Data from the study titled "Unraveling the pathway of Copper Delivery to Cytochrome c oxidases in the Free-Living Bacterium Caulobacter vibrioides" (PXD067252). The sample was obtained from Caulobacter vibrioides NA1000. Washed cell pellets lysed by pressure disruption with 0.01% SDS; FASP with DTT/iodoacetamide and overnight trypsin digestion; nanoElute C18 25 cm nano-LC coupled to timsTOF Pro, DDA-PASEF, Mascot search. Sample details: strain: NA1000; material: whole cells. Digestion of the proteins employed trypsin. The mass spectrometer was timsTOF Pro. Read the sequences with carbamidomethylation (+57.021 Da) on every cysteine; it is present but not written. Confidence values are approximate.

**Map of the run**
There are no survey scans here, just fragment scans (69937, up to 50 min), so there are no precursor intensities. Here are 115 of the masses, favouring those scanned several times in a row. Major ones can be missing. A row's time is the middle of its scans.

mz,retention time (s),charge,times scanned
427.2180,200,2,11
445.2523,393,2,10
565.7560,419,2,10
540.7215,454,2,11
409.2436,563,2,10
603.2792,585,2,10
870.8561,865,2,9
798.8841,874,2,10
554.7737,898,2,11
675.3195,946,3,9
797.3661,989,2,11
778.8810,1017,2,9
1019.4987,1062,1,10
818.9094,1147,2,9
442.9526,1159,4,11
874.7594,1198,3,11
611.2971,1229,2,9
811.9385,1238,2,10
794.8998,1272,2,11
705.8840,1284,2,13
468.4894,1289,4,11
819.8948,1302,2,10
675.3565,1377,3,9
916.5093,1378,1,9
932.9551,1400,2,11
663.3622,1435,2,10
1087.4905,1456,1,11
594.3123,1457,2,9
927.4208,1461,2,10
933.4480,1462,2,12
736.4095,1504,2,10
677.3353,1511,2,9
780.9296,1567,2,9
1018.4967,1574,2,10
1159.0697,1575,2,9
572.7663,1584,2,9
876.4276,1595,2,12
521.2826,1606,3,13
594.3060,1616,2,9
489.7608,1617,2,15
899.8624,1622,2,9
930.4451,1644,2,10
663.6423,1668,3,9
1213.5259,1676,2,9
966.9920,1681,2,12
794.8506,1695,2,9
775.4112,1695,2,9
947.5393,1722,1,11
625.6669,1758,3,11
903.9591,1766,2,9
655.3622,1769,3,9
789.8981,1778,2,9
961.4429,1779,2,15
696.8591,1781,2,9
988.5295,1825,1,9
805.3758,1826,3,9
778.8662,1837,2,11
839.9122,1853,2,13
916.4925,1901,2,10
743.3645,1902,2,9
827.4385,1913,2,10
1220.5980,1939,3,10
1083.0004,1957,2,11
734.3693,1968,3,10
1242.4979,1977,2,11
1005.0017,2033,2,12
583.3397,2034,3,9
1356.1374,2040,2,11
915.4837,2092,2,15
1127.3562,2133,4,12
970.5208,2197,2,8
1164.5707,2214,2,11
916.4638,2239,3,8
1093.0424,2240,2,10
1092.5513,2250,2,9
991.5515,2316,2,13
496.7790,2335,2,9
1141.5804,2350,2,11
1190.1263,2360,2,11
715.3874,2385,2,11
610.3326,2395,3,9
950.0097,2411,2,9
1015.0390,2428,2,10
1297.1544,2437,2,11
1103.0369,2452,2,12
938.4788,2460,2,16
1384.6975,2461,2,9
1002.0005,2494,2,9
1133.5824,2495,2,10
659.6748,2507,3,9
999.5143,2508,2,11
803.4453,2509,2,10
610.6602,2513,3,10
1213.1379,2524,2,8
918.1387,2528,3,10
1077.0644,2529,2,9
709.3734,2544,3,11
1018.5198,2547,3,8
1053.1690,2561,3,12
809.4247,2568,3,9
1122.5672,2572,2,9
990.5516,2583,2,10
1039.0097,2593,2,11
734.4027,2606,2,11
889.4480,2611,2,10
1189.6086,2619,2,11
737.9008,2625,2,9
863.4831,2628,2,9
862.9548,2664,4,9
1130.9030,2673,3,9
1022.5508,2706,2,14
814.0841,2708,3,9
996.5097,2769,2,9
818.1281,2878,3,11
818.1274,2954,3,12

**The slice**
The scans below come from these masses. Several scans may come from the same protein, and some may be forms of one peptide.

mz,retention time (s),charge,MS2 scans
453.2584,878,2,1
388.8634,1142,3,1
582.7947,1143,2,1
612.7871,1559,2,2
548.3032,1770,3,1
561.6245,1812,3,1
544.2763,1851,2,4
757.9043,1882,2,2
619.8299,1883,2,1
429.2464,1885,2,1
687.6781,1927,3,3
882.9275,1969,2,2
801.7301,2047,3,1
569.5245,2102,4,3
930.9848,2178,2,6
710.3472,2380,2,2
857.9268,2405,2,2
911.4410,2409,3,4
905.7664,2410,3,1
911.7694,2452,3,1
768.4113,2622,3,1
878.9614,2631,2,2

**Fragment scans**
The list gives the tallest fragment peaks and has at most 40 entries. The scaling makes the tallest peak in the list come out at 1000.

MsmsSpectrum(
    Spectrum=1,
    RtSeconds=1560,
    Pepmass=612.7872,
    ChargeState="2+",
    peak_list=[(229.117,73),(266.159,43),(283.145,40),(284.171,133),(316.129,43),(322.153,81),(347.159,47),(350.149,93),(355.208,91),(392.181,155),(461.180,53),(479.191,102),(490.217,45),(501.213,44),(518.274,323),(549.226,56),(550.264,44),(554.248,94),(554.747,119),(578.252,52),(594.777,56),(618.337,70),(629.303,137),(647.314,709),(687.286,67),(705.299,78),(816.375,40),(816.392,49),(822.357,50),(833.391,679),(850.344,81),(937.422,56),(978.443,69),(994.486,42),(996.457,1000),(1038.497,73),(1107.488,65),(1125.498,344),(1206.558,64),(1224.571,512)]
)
Proposed sequence: VEYWEYAHK
Confidence in the match: confident
Identified fragments:
y2 284.171
y3 355.208
y4 518.274
y5 647.314
y6 833.391
y7 996.457
y8 1125.498
b2 229.117
b3 392.181
y2-H2O 266.159
y5-H2O 629.303
y7-H2O 978.443
y7-NH3++ 490.217
y8-H2O 1107.488
y8-H2O++ 554.248
prec 1224.571
WE internal 316.129
YW-CO internal 322.153
YW internal 350.149
EYW-H2O internal 461.180
EYW internal 479.191
y8-H2O++ isotope 554.747

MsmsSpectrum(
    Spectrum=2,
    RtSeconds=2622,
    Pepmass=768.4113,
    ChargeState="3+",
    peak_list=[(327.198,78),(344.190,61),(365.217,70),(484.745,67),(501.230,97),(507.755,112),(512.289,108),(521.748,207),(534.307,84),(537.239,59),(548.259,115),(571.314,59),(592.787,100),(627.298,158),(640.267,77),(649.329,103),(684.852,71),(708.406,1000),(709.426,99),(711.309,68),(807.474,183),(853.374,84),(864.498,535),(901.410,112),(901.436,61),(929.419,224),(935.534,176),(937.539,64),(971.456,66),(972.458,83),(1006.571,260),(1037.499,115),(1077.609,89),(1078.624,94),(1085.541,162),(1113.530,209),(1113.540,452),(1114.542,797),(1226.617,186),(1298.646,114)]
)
Proposed sequence: IFSTQDHAAAAIAAAGVPVFAFK
Confidence in the match: confident
Identified fragments:
y3 365.217
y4 512.289
y6 708.406
y7 807.474
y8 864.498
y9 935.534
y10 1006.571
y11 1077.609
b9 971.456
b10++ 521.748
b11 1113.530
b12 1226.617
b13++ 649.329
b14++ 684.852
b11-H2O++ 548.259
a11 1085.541

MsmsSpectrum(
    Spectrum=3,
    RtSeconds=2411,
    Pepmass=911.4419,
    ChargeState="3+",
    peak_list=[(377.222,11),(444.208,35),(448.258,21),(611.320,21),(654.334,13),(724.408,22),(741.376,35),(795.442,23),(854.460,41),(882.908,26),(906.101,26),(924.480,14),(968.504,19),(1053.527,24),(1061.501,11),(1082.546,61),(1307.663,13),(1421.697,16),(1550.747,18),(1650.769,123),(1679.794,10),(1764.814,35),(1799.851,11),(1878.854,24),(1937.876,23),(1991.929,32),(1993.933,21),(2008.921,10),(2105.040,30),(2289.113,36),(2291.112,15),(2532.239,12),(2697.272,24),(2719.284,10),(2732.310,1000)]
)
Proposed sequence: AEKDPSILNNPQNEEEEALYAVMK
Confidence in the match: confident
Identified fragments:
y3 377.222
y4 448.258
y5 611.320
y6 724.408
y7 795.442
y8 924.480
y9 1053.527
y14 1650.769
y15 1764.814
y15++ 882.908
y16 1878.854
y17 1991.929
y18 2105.040
y20 2289.113
y22 2532.239
b4 444.208
b7 741.376
b8 854.460
b9 968.504
b10 1082.546
b12 1307.663
b12++ 654.334
b13 1421.697
b14 1550.747
b15 1679.794
b17 1937.876
b18 2008.921
b19++ 1061.501
prec 2732.310

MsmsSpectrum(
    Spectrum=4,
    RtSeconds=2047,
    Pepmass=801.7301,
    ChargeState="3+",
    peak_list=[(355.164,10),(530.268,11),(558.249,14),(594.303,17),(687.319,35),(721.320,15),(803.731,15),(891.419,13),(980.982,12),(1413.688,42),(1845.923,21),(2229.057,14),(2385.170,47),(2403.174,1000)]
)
Proposed sequence: KDQADYIGVPEAGPFKPDHYR
Confidence in the match: probable
Identified fragments:
y5 687.319
y8++ 530.268
y10++ 594.303
y12 1413.688
y16 1845.923
y17++ 980.982
b5 558.249
b6 721.320
b8 891.419
b20 2229.057
b3-NH3 355.164
prec 2403.174

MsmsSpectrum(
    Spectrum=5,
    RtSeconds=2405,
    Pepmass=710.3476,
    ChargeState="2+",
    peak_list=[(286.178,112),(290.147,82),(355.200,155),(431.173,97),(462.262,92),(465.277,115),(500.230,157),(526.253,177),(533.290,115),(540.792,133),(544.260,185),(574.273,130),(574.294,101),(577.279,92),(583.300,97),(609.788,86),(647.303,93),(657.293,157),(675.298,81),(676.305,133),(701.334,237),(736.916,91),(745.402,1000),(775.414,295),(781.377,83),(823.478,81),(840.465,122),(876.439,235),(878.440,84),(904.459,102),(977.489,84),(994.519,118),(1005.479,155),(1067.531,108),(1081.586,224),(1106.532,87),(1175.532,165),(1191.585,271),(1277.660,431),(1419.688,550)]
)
Proposed sequence: IAETEMPGLMATR
Confidence in the match: probable
Identified fragments:
y7 745.402
y8 876.439
y9 1005.479
y10 1106.532
b5 544.260
b6 675.298
y5-NH3 574.294
b5-H2O 526.253
b6-H2O 657.293
a3 286.178
a6 647.303
prec-H2O++ 701.334
prec 1419.688
AETE internal 431.173

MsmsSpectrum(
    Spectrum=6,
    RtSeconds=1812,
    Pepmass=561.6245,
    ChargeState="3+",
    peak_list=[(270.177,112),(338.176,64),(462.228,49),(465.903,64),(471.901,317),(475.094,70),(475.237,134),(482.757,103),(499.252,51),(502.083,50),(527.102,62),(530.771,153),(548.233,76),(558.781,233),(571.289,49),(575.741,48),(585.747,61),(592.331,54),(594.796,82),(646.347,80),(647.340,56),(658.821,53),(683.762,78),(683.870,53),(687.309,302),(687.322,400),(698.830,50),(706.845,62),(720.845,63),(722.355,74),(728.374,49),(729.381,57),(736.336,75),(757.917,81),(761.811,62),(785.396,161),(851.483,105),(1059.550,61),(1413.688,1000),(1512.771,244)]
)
Proposed sequence: IGVPEAGPFKPDHYR
Confidence in the match: confident
Identified fragments:
y2 338.176
y3 475.237
y5 687.322
y8 1059.550
y9++ 558.781
y11++ 658.821
y12 1413.688
y12+++ 471.901
y13 1512.771
y14++ 785.396
b3 270.177
y12-NH3++ 698.830
PFKPDH internal 722.355

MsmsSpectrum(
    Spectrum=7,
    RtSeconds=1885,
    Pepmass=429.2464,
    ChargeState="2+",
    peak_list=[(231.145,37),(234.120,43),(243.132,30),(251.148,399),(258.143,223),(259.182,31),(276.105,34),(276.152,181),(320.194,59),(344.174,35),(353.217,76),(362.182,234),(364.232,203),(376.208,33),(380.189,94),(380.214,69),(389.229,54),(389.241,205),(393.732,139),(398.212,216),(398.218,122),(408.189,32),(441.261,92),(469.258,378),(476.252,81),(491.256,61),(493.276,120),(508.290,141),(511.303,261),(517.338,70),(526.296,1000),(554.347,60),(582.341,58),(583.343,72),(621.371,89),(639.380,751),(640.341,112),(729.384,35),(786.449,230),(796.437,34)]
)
Proposed sequence: AFLHLEK
Confidence in the match: confident
Identified fragments:
y2 276.152
y3 389.241
y4 526.296
y5 639.380
y5++ 320.194
y6 786.449
y6++ 393.732
b4 469.258
b5 582.341
y2-H2O 258.143
y4-H2O 508.290
y5-H2O 621.371
a4 441.261
a5 554.347
LE internal 243.132
LH internal 251.148
HLE-H2O internal 362.182
LHL internal 364.232
HLE internal 380.189
FLH internal 398.218
LHLE internal 493.276
FLHL internal 511.303

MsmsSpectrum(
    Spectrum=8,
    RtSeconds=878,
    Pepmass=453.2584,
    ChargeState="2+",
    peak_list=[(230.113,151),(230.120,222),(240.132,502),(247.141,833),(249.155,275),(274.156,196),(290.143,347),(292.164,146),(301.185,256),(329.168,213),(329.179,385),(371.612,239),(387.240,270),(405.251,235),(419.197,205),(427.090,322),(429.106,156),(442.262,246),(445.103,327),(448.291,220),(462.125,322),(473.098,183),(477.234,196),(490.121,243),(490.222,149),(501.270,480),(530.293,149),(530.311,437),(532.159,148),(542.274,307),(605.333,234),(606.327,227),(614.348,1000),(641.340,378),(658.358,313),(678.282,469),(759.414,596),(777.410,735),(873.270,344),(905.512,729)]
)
Proposed sequence: KYLAEKPG
Confidence in the match: probable
Identified fragments:
y3 301.185
y5 501.270
y6 614.348
y7 777.410
b2 292.164
b3 405.251
b5 605.333
y7-H2O 759.414
b2-H2O 274.156
b3-H2O 387.240
AEK internal 329.179
LAEK internal 442.262
YLAE internal 477.234

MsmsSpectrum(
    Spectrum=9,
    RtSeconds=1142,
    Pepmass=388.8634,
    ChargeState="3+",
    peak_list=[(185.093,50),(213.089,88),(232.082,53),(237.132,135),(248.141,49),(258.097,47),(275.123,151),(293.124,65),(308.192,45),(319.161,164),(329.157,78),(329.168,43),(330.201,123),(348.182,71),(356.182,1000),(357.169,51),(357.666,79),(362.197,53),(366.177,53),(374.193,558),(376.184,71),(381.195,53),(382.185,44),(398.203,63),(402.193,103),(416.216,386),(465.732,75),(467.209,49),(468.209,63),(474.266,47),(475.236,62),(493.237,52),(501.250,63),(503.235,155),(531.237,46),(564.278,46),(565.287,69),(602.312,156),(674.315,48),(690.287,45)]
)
Proposed sequence: VHHVEFPDGK
Confidence in the match: confident
Identified fragments:
y3 319.161
y4 416.216
b2 237.132
b3 374.193
b5 602.312
y4-H2O 398.203
y6-H2O 674.315
b3-H2O 356.182
PD-CO internal 185.093
PD internal 213.089
HH internal 275.123
HVE internal 366.177
VEF internal 376.184
HHVE internal 503.235

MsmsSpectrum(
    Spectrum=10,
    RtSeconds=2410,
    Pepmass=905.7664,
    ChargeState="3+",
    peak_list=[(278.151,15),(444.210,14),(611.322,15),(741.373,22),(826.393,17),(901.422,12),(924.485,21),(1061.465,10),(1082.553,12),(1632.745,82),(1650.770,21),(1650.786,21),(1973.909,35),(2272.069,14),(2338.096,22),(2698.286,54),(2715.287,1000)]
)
Proposed sequence: AEKDPSILNNPQN[Ammonia-loss]EEEEALYAVMK
Confidence in the match: unlikely
Runners-up: AEKDPSILN[Ammonia-loss]NPQNEEEEALYAVMK - unlikely; AEKDPSILNN[Ammonia-loss]PQNEEEEALYAVMK - unlikely; AEKDPSILNNPQ[Ammonia-loss]NEEEEALYAVMK - unlikely
These differ only in where the modification sits.
Identified fragments (best match):
y2 278.151
y5 611.322
y8 924.485
y20 2272.069
b4 444.210
b7 741.373
b10 1082.553
b18-H2O 1973.909
prec 2715.287

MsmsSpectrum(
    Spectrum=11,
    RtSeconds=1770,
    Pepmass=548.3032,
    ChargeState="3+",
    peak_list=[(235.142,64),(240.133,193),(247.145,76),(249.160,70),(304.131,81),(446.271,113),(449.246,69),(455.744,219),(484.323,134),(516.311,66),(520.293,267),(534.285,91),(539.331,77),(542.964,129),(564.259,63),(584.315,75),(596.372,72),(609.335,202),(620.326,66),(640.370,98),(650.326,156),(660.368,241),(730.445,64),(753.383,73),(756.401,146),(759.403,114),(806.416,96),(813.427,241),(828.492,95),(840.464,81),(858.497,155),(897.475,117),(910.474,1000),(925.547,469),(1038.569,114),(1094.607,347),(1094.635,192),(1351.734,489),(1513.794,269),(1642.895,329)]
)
Proposed sequence: KYLAEKPGFYSAIR
Confidence in the match: confident
Identified fragments:
y4 446.271
y5 609.335
y6 756.401
y7 813.427
y8 910.474
y8++ 455.744
y9 1038.569
y10++ 584.315
y12 1351.734
prec 1642.895
Probable co-eluting peptide: RPATLTAEGVAFEQR/3 at m/z 549.29, with b5 539.331, y5 650.326, y7 806.416, b9 897.475

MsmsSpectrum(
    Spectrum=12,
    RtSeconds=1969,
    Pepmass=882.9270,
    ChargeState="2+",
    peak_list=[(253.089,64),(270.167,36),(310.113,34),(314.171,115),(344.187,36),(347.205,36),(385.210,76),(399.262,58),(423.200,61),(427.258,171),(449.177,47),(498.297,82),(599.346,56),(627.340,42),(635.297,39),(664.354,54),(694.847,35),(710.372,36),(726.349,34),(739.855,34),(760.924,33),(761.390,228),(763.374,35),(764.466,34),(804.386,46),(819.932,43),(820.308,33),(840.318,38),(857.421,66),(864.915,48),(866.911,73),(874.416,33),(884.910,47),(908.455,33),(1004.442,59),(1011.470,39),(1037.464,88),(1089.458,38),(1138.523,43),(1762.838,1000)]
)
Proposed sequence: EIAIAETEM[Oxidation]PGLM[Oxidation]ATR
Confidence in the match: confident
Identified fragments:
y3 347.205
y6 664.354
y7 761.390
y9 1037.464
y10 1138.523
y13++ 726.349
b3 314.171
b4 427.258
b5 498.297
b6 627.340
b8 857.421
b9 1004.442
b7-H2O 710.372
a4 399.262
prec-NH3++ 874.416
AIAE internal 385.210

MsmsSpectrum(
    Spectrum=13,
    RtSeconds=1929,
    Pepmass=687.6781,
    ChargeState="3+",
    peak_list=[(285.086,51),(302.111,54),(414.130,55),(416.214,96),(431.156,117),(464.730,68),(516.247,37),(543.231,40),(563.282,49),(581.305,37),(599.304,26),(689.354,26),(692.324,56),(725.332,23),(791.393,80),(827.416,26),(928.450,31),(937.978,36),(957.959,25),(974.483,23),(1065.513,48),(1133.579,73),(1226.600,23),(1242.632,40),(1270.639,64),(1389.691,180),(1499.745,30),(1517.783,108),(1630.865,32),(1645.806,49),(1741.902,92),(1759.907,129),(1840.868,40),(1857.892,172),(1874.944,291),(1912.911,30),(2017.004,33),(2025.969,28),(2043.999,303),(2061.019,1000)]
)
Against scan 9, this peptide measures about 896.44 Da heavier. The peaks in common include scan 9's y4. Shifted by that mass: scan 9's b2 to 1133.579 (b9 here), b3 to 1270.639 (b10 here).
Proposed sequence: WDEIKPQVHHVEFPDGK
Confidence in the match: confident
Identified fragments:
y4 416.214
y5 563.282
y6 692.324
y7 791.393
y8 928.450
y8++ 464.730
y9 1065.513
y12 1389.691
y13 1517.783
y14 1630.865
y15 1759.907
y16 1874.944
y16++ 937.978
b2 302.111
b3 431.156
b9 1133.579
b10 1270.639
b13 1645.806
b15 1857.892
b16++ 957.959
y15-H2O 1741.902
b15-NH3 1840.868
a10 1242.632
prec 2061.019
PQVHH internal 599.304

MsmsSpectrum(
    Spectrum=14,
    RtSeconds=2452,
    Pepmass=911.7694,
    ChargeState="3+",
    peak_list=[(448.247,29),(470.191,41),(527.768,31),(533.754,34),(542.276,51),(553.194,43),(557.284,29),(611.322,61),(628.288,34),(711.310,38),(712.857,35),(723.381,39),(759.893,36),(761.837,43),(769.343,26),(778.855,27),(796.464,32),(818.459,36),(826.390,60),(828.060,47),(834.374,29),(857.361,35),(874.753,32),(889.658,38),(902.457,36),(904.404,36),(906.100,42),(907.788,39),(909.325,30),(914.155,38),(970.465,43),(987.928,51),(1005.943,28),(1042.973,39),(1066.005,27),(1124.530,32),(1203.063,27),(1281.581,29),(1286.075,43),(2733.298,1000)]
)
Proposed sequence: AEKDPSILNNPQN[Deamidated]EEEEALYAVMK
Confidence in the match: unlikely
Runners-up: AEKDPSILN[Deamidated]NPQNEEEEALYAVMK - unlikely; AEKDPSILNN[Deamidated]PQNEEEEALYAVMK - unlikely; AEKDPSILNNPQ[Deamidated]NEEEEALYAVMK - unlikely
These differ only in where the modification sits.
Identified fragments (best match):
y5 611.322
y14++ 826.390
y21++ 1203.063
b6 628.288
y13-NH3++ 769.343
b7-H2O 723.381
prec-NH3+++ 906.100
prec 2733.298

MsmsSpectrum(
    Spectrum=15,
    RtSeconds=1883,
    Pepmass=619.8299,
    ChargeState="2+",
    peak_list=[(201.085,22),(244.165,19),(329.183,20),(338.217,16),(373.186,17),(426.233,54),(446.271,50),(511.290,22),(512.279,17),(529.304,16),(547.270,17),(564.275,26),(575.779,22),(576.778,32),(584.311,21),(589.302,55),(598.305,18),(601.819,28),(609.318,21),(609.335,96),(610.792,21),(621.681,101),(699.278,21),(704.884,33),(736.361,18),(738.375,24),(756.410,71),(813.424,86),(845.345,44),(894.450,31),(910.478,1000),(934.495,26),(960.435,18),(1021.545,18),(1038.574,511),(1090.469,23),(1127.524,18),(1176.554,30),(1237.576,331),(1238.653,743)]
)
Relative to scan 11, this peptide measures about 404.24 Da lighter. The peaks in common include that scan's y4, y5, y6, y7, y8, y9 and y10++.
Proposed sequence: AEKPGFYSAIR
Confidence in the match: confident
Identified fragments:
y4 446.271
y5 609.335
y6 756.410
y7 813.424
y8 910.478
y9 1038.574
y10++ 584.311
b2 201.085
b3 329.183
b4 426.233
y9-NH3 1021.545
prec 1238.653

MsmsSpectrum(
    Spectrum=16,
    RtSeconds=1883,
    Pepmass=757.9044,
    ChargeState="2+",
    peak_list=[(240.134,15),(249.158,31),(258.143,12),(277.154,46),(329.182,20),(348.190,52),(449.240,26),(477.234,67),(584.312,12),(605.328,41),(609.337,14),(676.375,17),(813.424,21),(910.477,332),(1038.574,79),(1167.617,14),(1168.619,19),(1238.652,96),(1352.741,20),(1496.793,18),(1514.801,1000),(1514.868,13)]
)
Against scan 11, this peptide measures about 128.09 Da lighter. The peaks in common include scan 11's y5, y7, y8, y9 and y10++.
Proposed sequence: YLAEKPGFYSAIR
Confidence in the match: confident
Identified fragments:
y5 609.337
y7 813.424
y8 910.477
y9 1038.574
y10 1167.617
y10++ 584.312
y11 1238.652
y12++ 676.375
b2 277.154
b3 348.190
b4 477.234
b5 605.328
a2 249.158
a4 449.240
prec 1514.801
EK-H2O internal 240.134
EK internal 258.143
AEK internal 329.182
y10 isotope 1168.619

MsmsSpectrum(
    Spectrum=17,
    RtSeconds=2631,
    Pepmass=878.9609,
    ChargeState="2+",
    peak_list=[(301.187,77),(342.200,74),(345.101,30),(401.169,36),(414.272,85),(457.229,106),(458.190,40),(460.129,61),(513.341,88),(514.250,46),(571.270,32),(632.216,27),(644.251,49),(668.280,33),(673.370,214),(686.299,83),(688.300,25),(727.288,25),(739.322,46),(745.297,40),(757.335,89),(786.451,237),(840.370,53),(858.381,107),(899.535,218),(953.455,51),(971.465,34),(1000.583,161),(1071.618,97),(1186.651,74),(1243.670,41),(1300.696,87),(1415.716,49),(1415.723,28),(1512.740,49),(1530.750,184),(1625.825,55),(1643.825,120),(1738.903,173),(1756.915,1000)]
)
Proposed sequence: ILDDGGDATLLCVLGPK
Confidence in the match: confident
Identified fragments:
y3 301.187
y4 414.272
y5 513.341
y6 673.370
y7 786.451
y8 899.535
y9 1000.583
y10 1071.618
y11 1186.651
y12 1243.670
y13 1300.696
y14 1415.723
y15 1530.750
y16 1643.825
b3 342.200
b4 457.229
b5 514.250
b6 571.270
b7 686.299
b8 757.335
b9 858.381
b10 971.465
y15-H2O 1512.740
y16-H2O 1625.825
b7-H2O 668.280
b8-H2O 739.322
b9-H2O 840.370
b10-H2O 953.455
prec 1756.915
DDGG internal 345.101
LDDG internal 401.169

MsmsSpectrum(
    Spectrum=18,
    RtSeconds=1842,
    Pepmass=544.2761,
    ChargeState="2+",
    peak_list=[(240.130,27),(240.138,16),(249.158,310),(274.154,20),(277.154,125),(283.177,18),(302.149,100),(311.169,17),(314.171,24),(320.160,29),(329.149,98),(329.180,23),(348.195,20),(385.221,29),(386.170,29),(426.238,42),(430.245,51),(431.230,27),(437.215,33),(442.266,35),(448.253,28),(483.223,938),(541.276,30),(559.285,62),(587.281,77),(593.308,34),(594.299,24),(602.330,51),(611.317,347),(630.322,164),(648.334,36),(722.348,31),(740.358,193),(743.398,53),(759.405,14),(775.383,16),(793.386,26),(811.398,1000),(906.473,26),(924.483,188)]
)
Relative to scan 16, this peptide measures about 427.26 Da lighter. Shared peaks include that scan's b2 and b3. Shifted by that mass: that scan's y7 to 386.170 (y3 here), y8 to 483.223 (y4 here), y9 to 611.317 (y5 here), y10 to 740.358 (y6 here), y11 to 811.398 (y7 here).
Proposed sequence: YLAEKPGFY
Confidence in the match: confident
Identified fragments:
y2 329.149
y3 386.170
y4 483.223
y5 611.317
y6 740.358
y7 811.398
y8 924.483
b2 277.154
b3 348.195
b7 759.405
b8 906.473
y5-NH3 594.299
y6-H2O 722.348
y7-H2O 793.386
a2 249.158
KPG internal 283.177
PGF internal 302.149
AEK-H2O internal 311.169
LAE internal 314.171
AEK internal 329.180
KPGF internal 430.245
LAEK internal 442.266

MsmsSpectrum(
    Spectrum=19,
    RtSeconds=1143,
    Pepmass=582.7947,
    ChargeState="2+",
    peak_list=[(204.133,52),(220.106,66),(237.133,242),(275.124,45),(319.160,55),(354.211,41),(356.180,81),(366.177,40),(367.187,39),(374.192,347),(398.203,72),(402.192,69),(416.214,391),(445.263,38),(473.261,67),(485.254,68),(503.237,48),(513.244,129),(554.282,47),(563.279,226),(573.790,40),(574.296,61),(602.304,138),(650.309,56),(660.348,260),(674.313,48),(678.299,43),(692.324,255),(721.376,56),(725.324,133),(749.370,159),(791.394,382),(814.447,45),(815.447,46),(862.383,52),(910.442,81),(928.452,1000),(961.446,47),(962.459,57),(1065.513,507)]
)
The same neutral mass as scan 9, at another charge and at about the same time. Recurring here: scan 9's b2, b3, b5, y3 and y4.
Proposed sequence: VHHVEFPDGK
Confidence in the match: confident
Identified fragments:
y2 204.133
y3 319.160
y4 416.214
y5 563.279
y6 692.324
y7 791.394
y8 928.452
y9 1065.513
b2 237.133
b3 374.192
b4 473.261
b5 602.304
b6 749.370
b8 961.446
y4-H2O 398.203
y6-H2O 674.313
y8-H2O 910.442
b3-H2O 356.180
a4 445.263
a6 721.376
prec-H2O++ 573.790
HH internal 275.124
HVE internal 366.177
HHVE internal 503.237
HVEF internal 513.244

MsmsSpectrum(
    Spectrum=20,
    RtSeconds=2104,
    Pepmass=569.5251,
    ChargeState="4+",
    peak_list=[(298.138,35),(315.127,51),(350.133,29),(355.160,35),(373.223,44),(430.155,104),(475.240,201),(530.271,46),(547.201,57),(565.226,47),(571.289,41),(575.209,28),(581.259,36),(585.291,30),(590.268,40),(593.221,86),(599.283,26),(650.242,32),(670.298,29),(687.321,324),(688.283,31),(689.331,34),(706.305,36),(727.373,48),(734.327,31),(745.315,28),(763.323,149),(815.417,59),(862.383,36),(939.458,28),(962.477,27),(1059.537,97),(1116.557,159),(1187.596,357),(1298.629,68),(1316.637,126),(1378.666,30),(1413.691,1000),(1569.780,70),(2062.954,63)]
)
Against scan 4, the neutral mass is about 128.10 Da lighter. Recurring here: scan 4's y5, y8++ and y12. Moved by the same mass: that scan's b5 to 430.155 (b4 here), b6 to 593.221 (b5 here), b8 to 763.323 (b7 here).
Proposed sequence: DQADYIGVPEAGPFKPDHYR
Confidence in the match: confident
Identified fragments:
y3 475.240
y4 590.268
y5 687.321
y6 815.417
y7 962.477
y8 1059.537
y8++ 530.271
y9 1116.557
y10 1187.596
y11 1316.637
y12 1413.691
y14 1569.780
b3 315.127
b4 430.155
b5 593.221
b6 706.305
b7 763.323
y5-NH3 670.298
y10-H2O++ 585.291
y11-H2O 1298.629
b5-H2O 575.209
b7-H2O 745.315
a5 565.226
PEA internal 298.138
ADY internal 350.133
PEAG internal 355.160
PFK internal 373.223
PEAGPF internal 599.283

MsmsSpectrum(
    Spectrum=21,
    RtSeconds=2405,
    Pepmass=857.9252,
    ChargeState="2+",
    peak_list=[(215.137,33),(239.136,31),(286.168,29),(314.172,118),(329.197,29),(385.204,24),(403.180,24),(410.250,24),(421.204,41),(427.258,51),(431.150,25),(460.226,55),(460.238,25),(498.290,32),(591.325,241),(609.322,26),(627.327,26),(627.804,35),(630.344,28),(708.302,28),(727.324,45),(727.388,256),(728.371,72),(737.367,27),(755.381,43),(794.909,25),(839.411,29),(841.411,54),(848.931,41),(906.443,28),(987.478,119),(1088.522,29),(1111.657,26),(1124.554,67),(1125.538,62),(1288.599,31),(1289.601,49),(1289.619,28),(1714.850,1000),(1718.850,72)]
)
Against scan 12, this peptide measures about 50.00 Da lighter. Recurring here: that scan's b3, b4, b5 and b6. Shifted by that mass: scan 12's y9 to 987.478, y10 to 1088.522.
Proposed sequence: EIAIAETEMPGLMAT[Dehydrated]R
Confidence in the match: probable
Identified fragments:
y3 329.197
y4 460.238
y6 630.344
y7 727.388
y9 987.478
y10 1088.522
y12 1288.599
b3 314.172
b4 427.258
b5 498.290
b6 627.327
b7 728.371
y8-NH3 841.411
y8-NH3++ 421.204
b6-H2O 609.322
b8-H2O 839.411
a2 215.137
prec-H2O++ 848.931
prec 1714.850
y12 isotope 1289.601

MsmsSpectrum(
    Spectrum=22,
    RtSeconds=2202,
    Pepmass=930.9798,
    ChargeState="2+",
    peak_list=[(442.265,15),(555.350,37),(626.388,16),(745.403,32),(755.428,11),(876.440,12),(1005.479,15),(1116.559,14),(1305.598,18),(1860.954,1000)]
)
Relative to scan 5, this peptide measures about 441.26 Da heavier. The peaks in common include that scan's y7, y8 and y9. Shifted by that mass: that scan's b6 to 1116.559 (b10 here).
Proposed sequence: KEIAIAETEMPGLMATR
Confidence in the match: probable
Identified fragments:
y7 745.403
y8 876.440
y9 1005.479
b4 442.265
b5 555.350
b6 626.388
b7 755.428
b10 1116.559
prec 1860.954

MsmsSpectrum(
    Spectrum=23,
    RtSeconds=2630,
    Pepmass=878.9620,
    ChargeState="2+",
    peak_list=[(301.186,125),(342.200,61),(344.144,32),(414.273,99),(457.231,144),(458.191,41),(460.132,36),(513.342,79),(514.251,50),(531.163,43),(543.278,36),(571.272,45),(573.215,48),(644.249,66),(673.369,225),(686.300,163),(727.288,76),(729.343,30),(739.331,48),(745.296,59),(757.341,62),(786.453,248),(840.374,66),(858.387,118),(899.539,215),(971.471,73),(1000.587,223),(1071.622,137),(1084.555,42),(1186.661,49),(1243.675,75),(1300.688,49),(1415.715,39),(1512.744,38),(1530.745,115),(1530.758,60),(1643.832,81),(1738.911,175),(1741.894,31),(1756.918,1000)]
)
The same precursor as scan 17 and at about the same time. Shared peaks include scan 17's y9, y10, y11, y12, y13, y14, y15 and y16.
Proposed sequence: ILDDGGDATLLCVLGPK
Confidence in the match: confident
Identified fragments:
y3 301.186
y4 414.273
y5 513.342
y6 673.369
y7 786.453
y8 899.539
y9 1000.587
y10 1071.622
y11 1186.661
y12 1243.675
y13 1300.688
y14 1415.715
y15 1530.745
y16 1643.832
b3 342.200
b4 457.231
b5 514.251
b6 571.272
b7 686.300
b8 757.341
b9 858.387
b10 971.471
b11 1084.555
y15-H2O 1512.744
b8-H2O 739.331
b9-H2O 840.374
a6 543.278
a8 729.343
prec 1756.918
LDD internal 344.144

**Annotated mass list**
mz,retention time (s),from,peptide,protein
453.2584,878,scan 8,KYLAEKPG,ahcY
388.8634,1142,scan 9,VHHVEFPDGK,ahcY
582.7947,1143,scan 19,VHHVEFPDGK,ahcY
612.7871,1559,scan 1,VEYWEYAHK,ahcY
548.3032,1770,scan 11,KYLAEKPGFYSAIR,ahcY
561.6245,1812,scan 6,IGVPEAGPFKPDHYR,ahcY
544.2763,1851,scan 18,YLAEKPGFY,ahcY
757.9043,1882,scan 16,YLAEKPGFYSAIR,ahcY
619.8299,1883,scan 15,AEKPGFYSAIR,ahcY
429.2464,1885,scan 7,AFLHLEK,ahcY
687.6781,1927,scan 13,WDEIKPQVHHVEFPDGK,ahcY
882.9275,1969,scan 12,EIAIAETEM[Oxidation]PGLM[Oxidation]ATR,ahcY
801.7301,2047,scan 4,KDQADYIGVPEAGPFKPDHYR,ahcY
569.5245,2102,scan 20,DQADYIGVPEAGPFKPDHYR,ahcY
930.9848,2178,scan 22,KEIAIAETEMPGLMATR,ahcY
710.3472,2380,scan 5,IAETEMPGLMATR,ahcY
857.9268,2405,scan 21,EIAIAETEMPGLMAT[Dehydrated]R,ahcY
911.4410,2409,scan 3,AEKDPSILNNPQNEEEEALYAVMK,ahcY
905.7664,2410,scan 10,AEKDPSILNNPQN[Ammonia-loss]EEEEALYAVMK (only a guess),"ahcY, if the peptide is right"
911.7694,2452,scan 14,AEKDPSILNNPQN[Deamidated]EEEEALYAVMK (only a guess),"ahcY, if the peptide is right"
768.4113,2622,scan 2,IFSTQDHAAAAIAAAGVPVFAFK,ahcY
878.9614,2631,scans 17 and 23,ILDDGGDATLLCVLGPK,ahcY

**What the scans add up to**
- Scans 1, 2, 3, 4, 5, 6, 7, 8, 9, 11, 12, 13, 15, 16, 17, 18, 19, 20, 21, 22 and 23: 18 peptides of Adenosylhomocysteinase (ahcY, Q9ABH0). These scans cover residues 17-33, 78-100, 105-113, 126-180, 349-365, 426-432 and 442-462 of its 463 residues. Scans 10 and 14 may belong here too.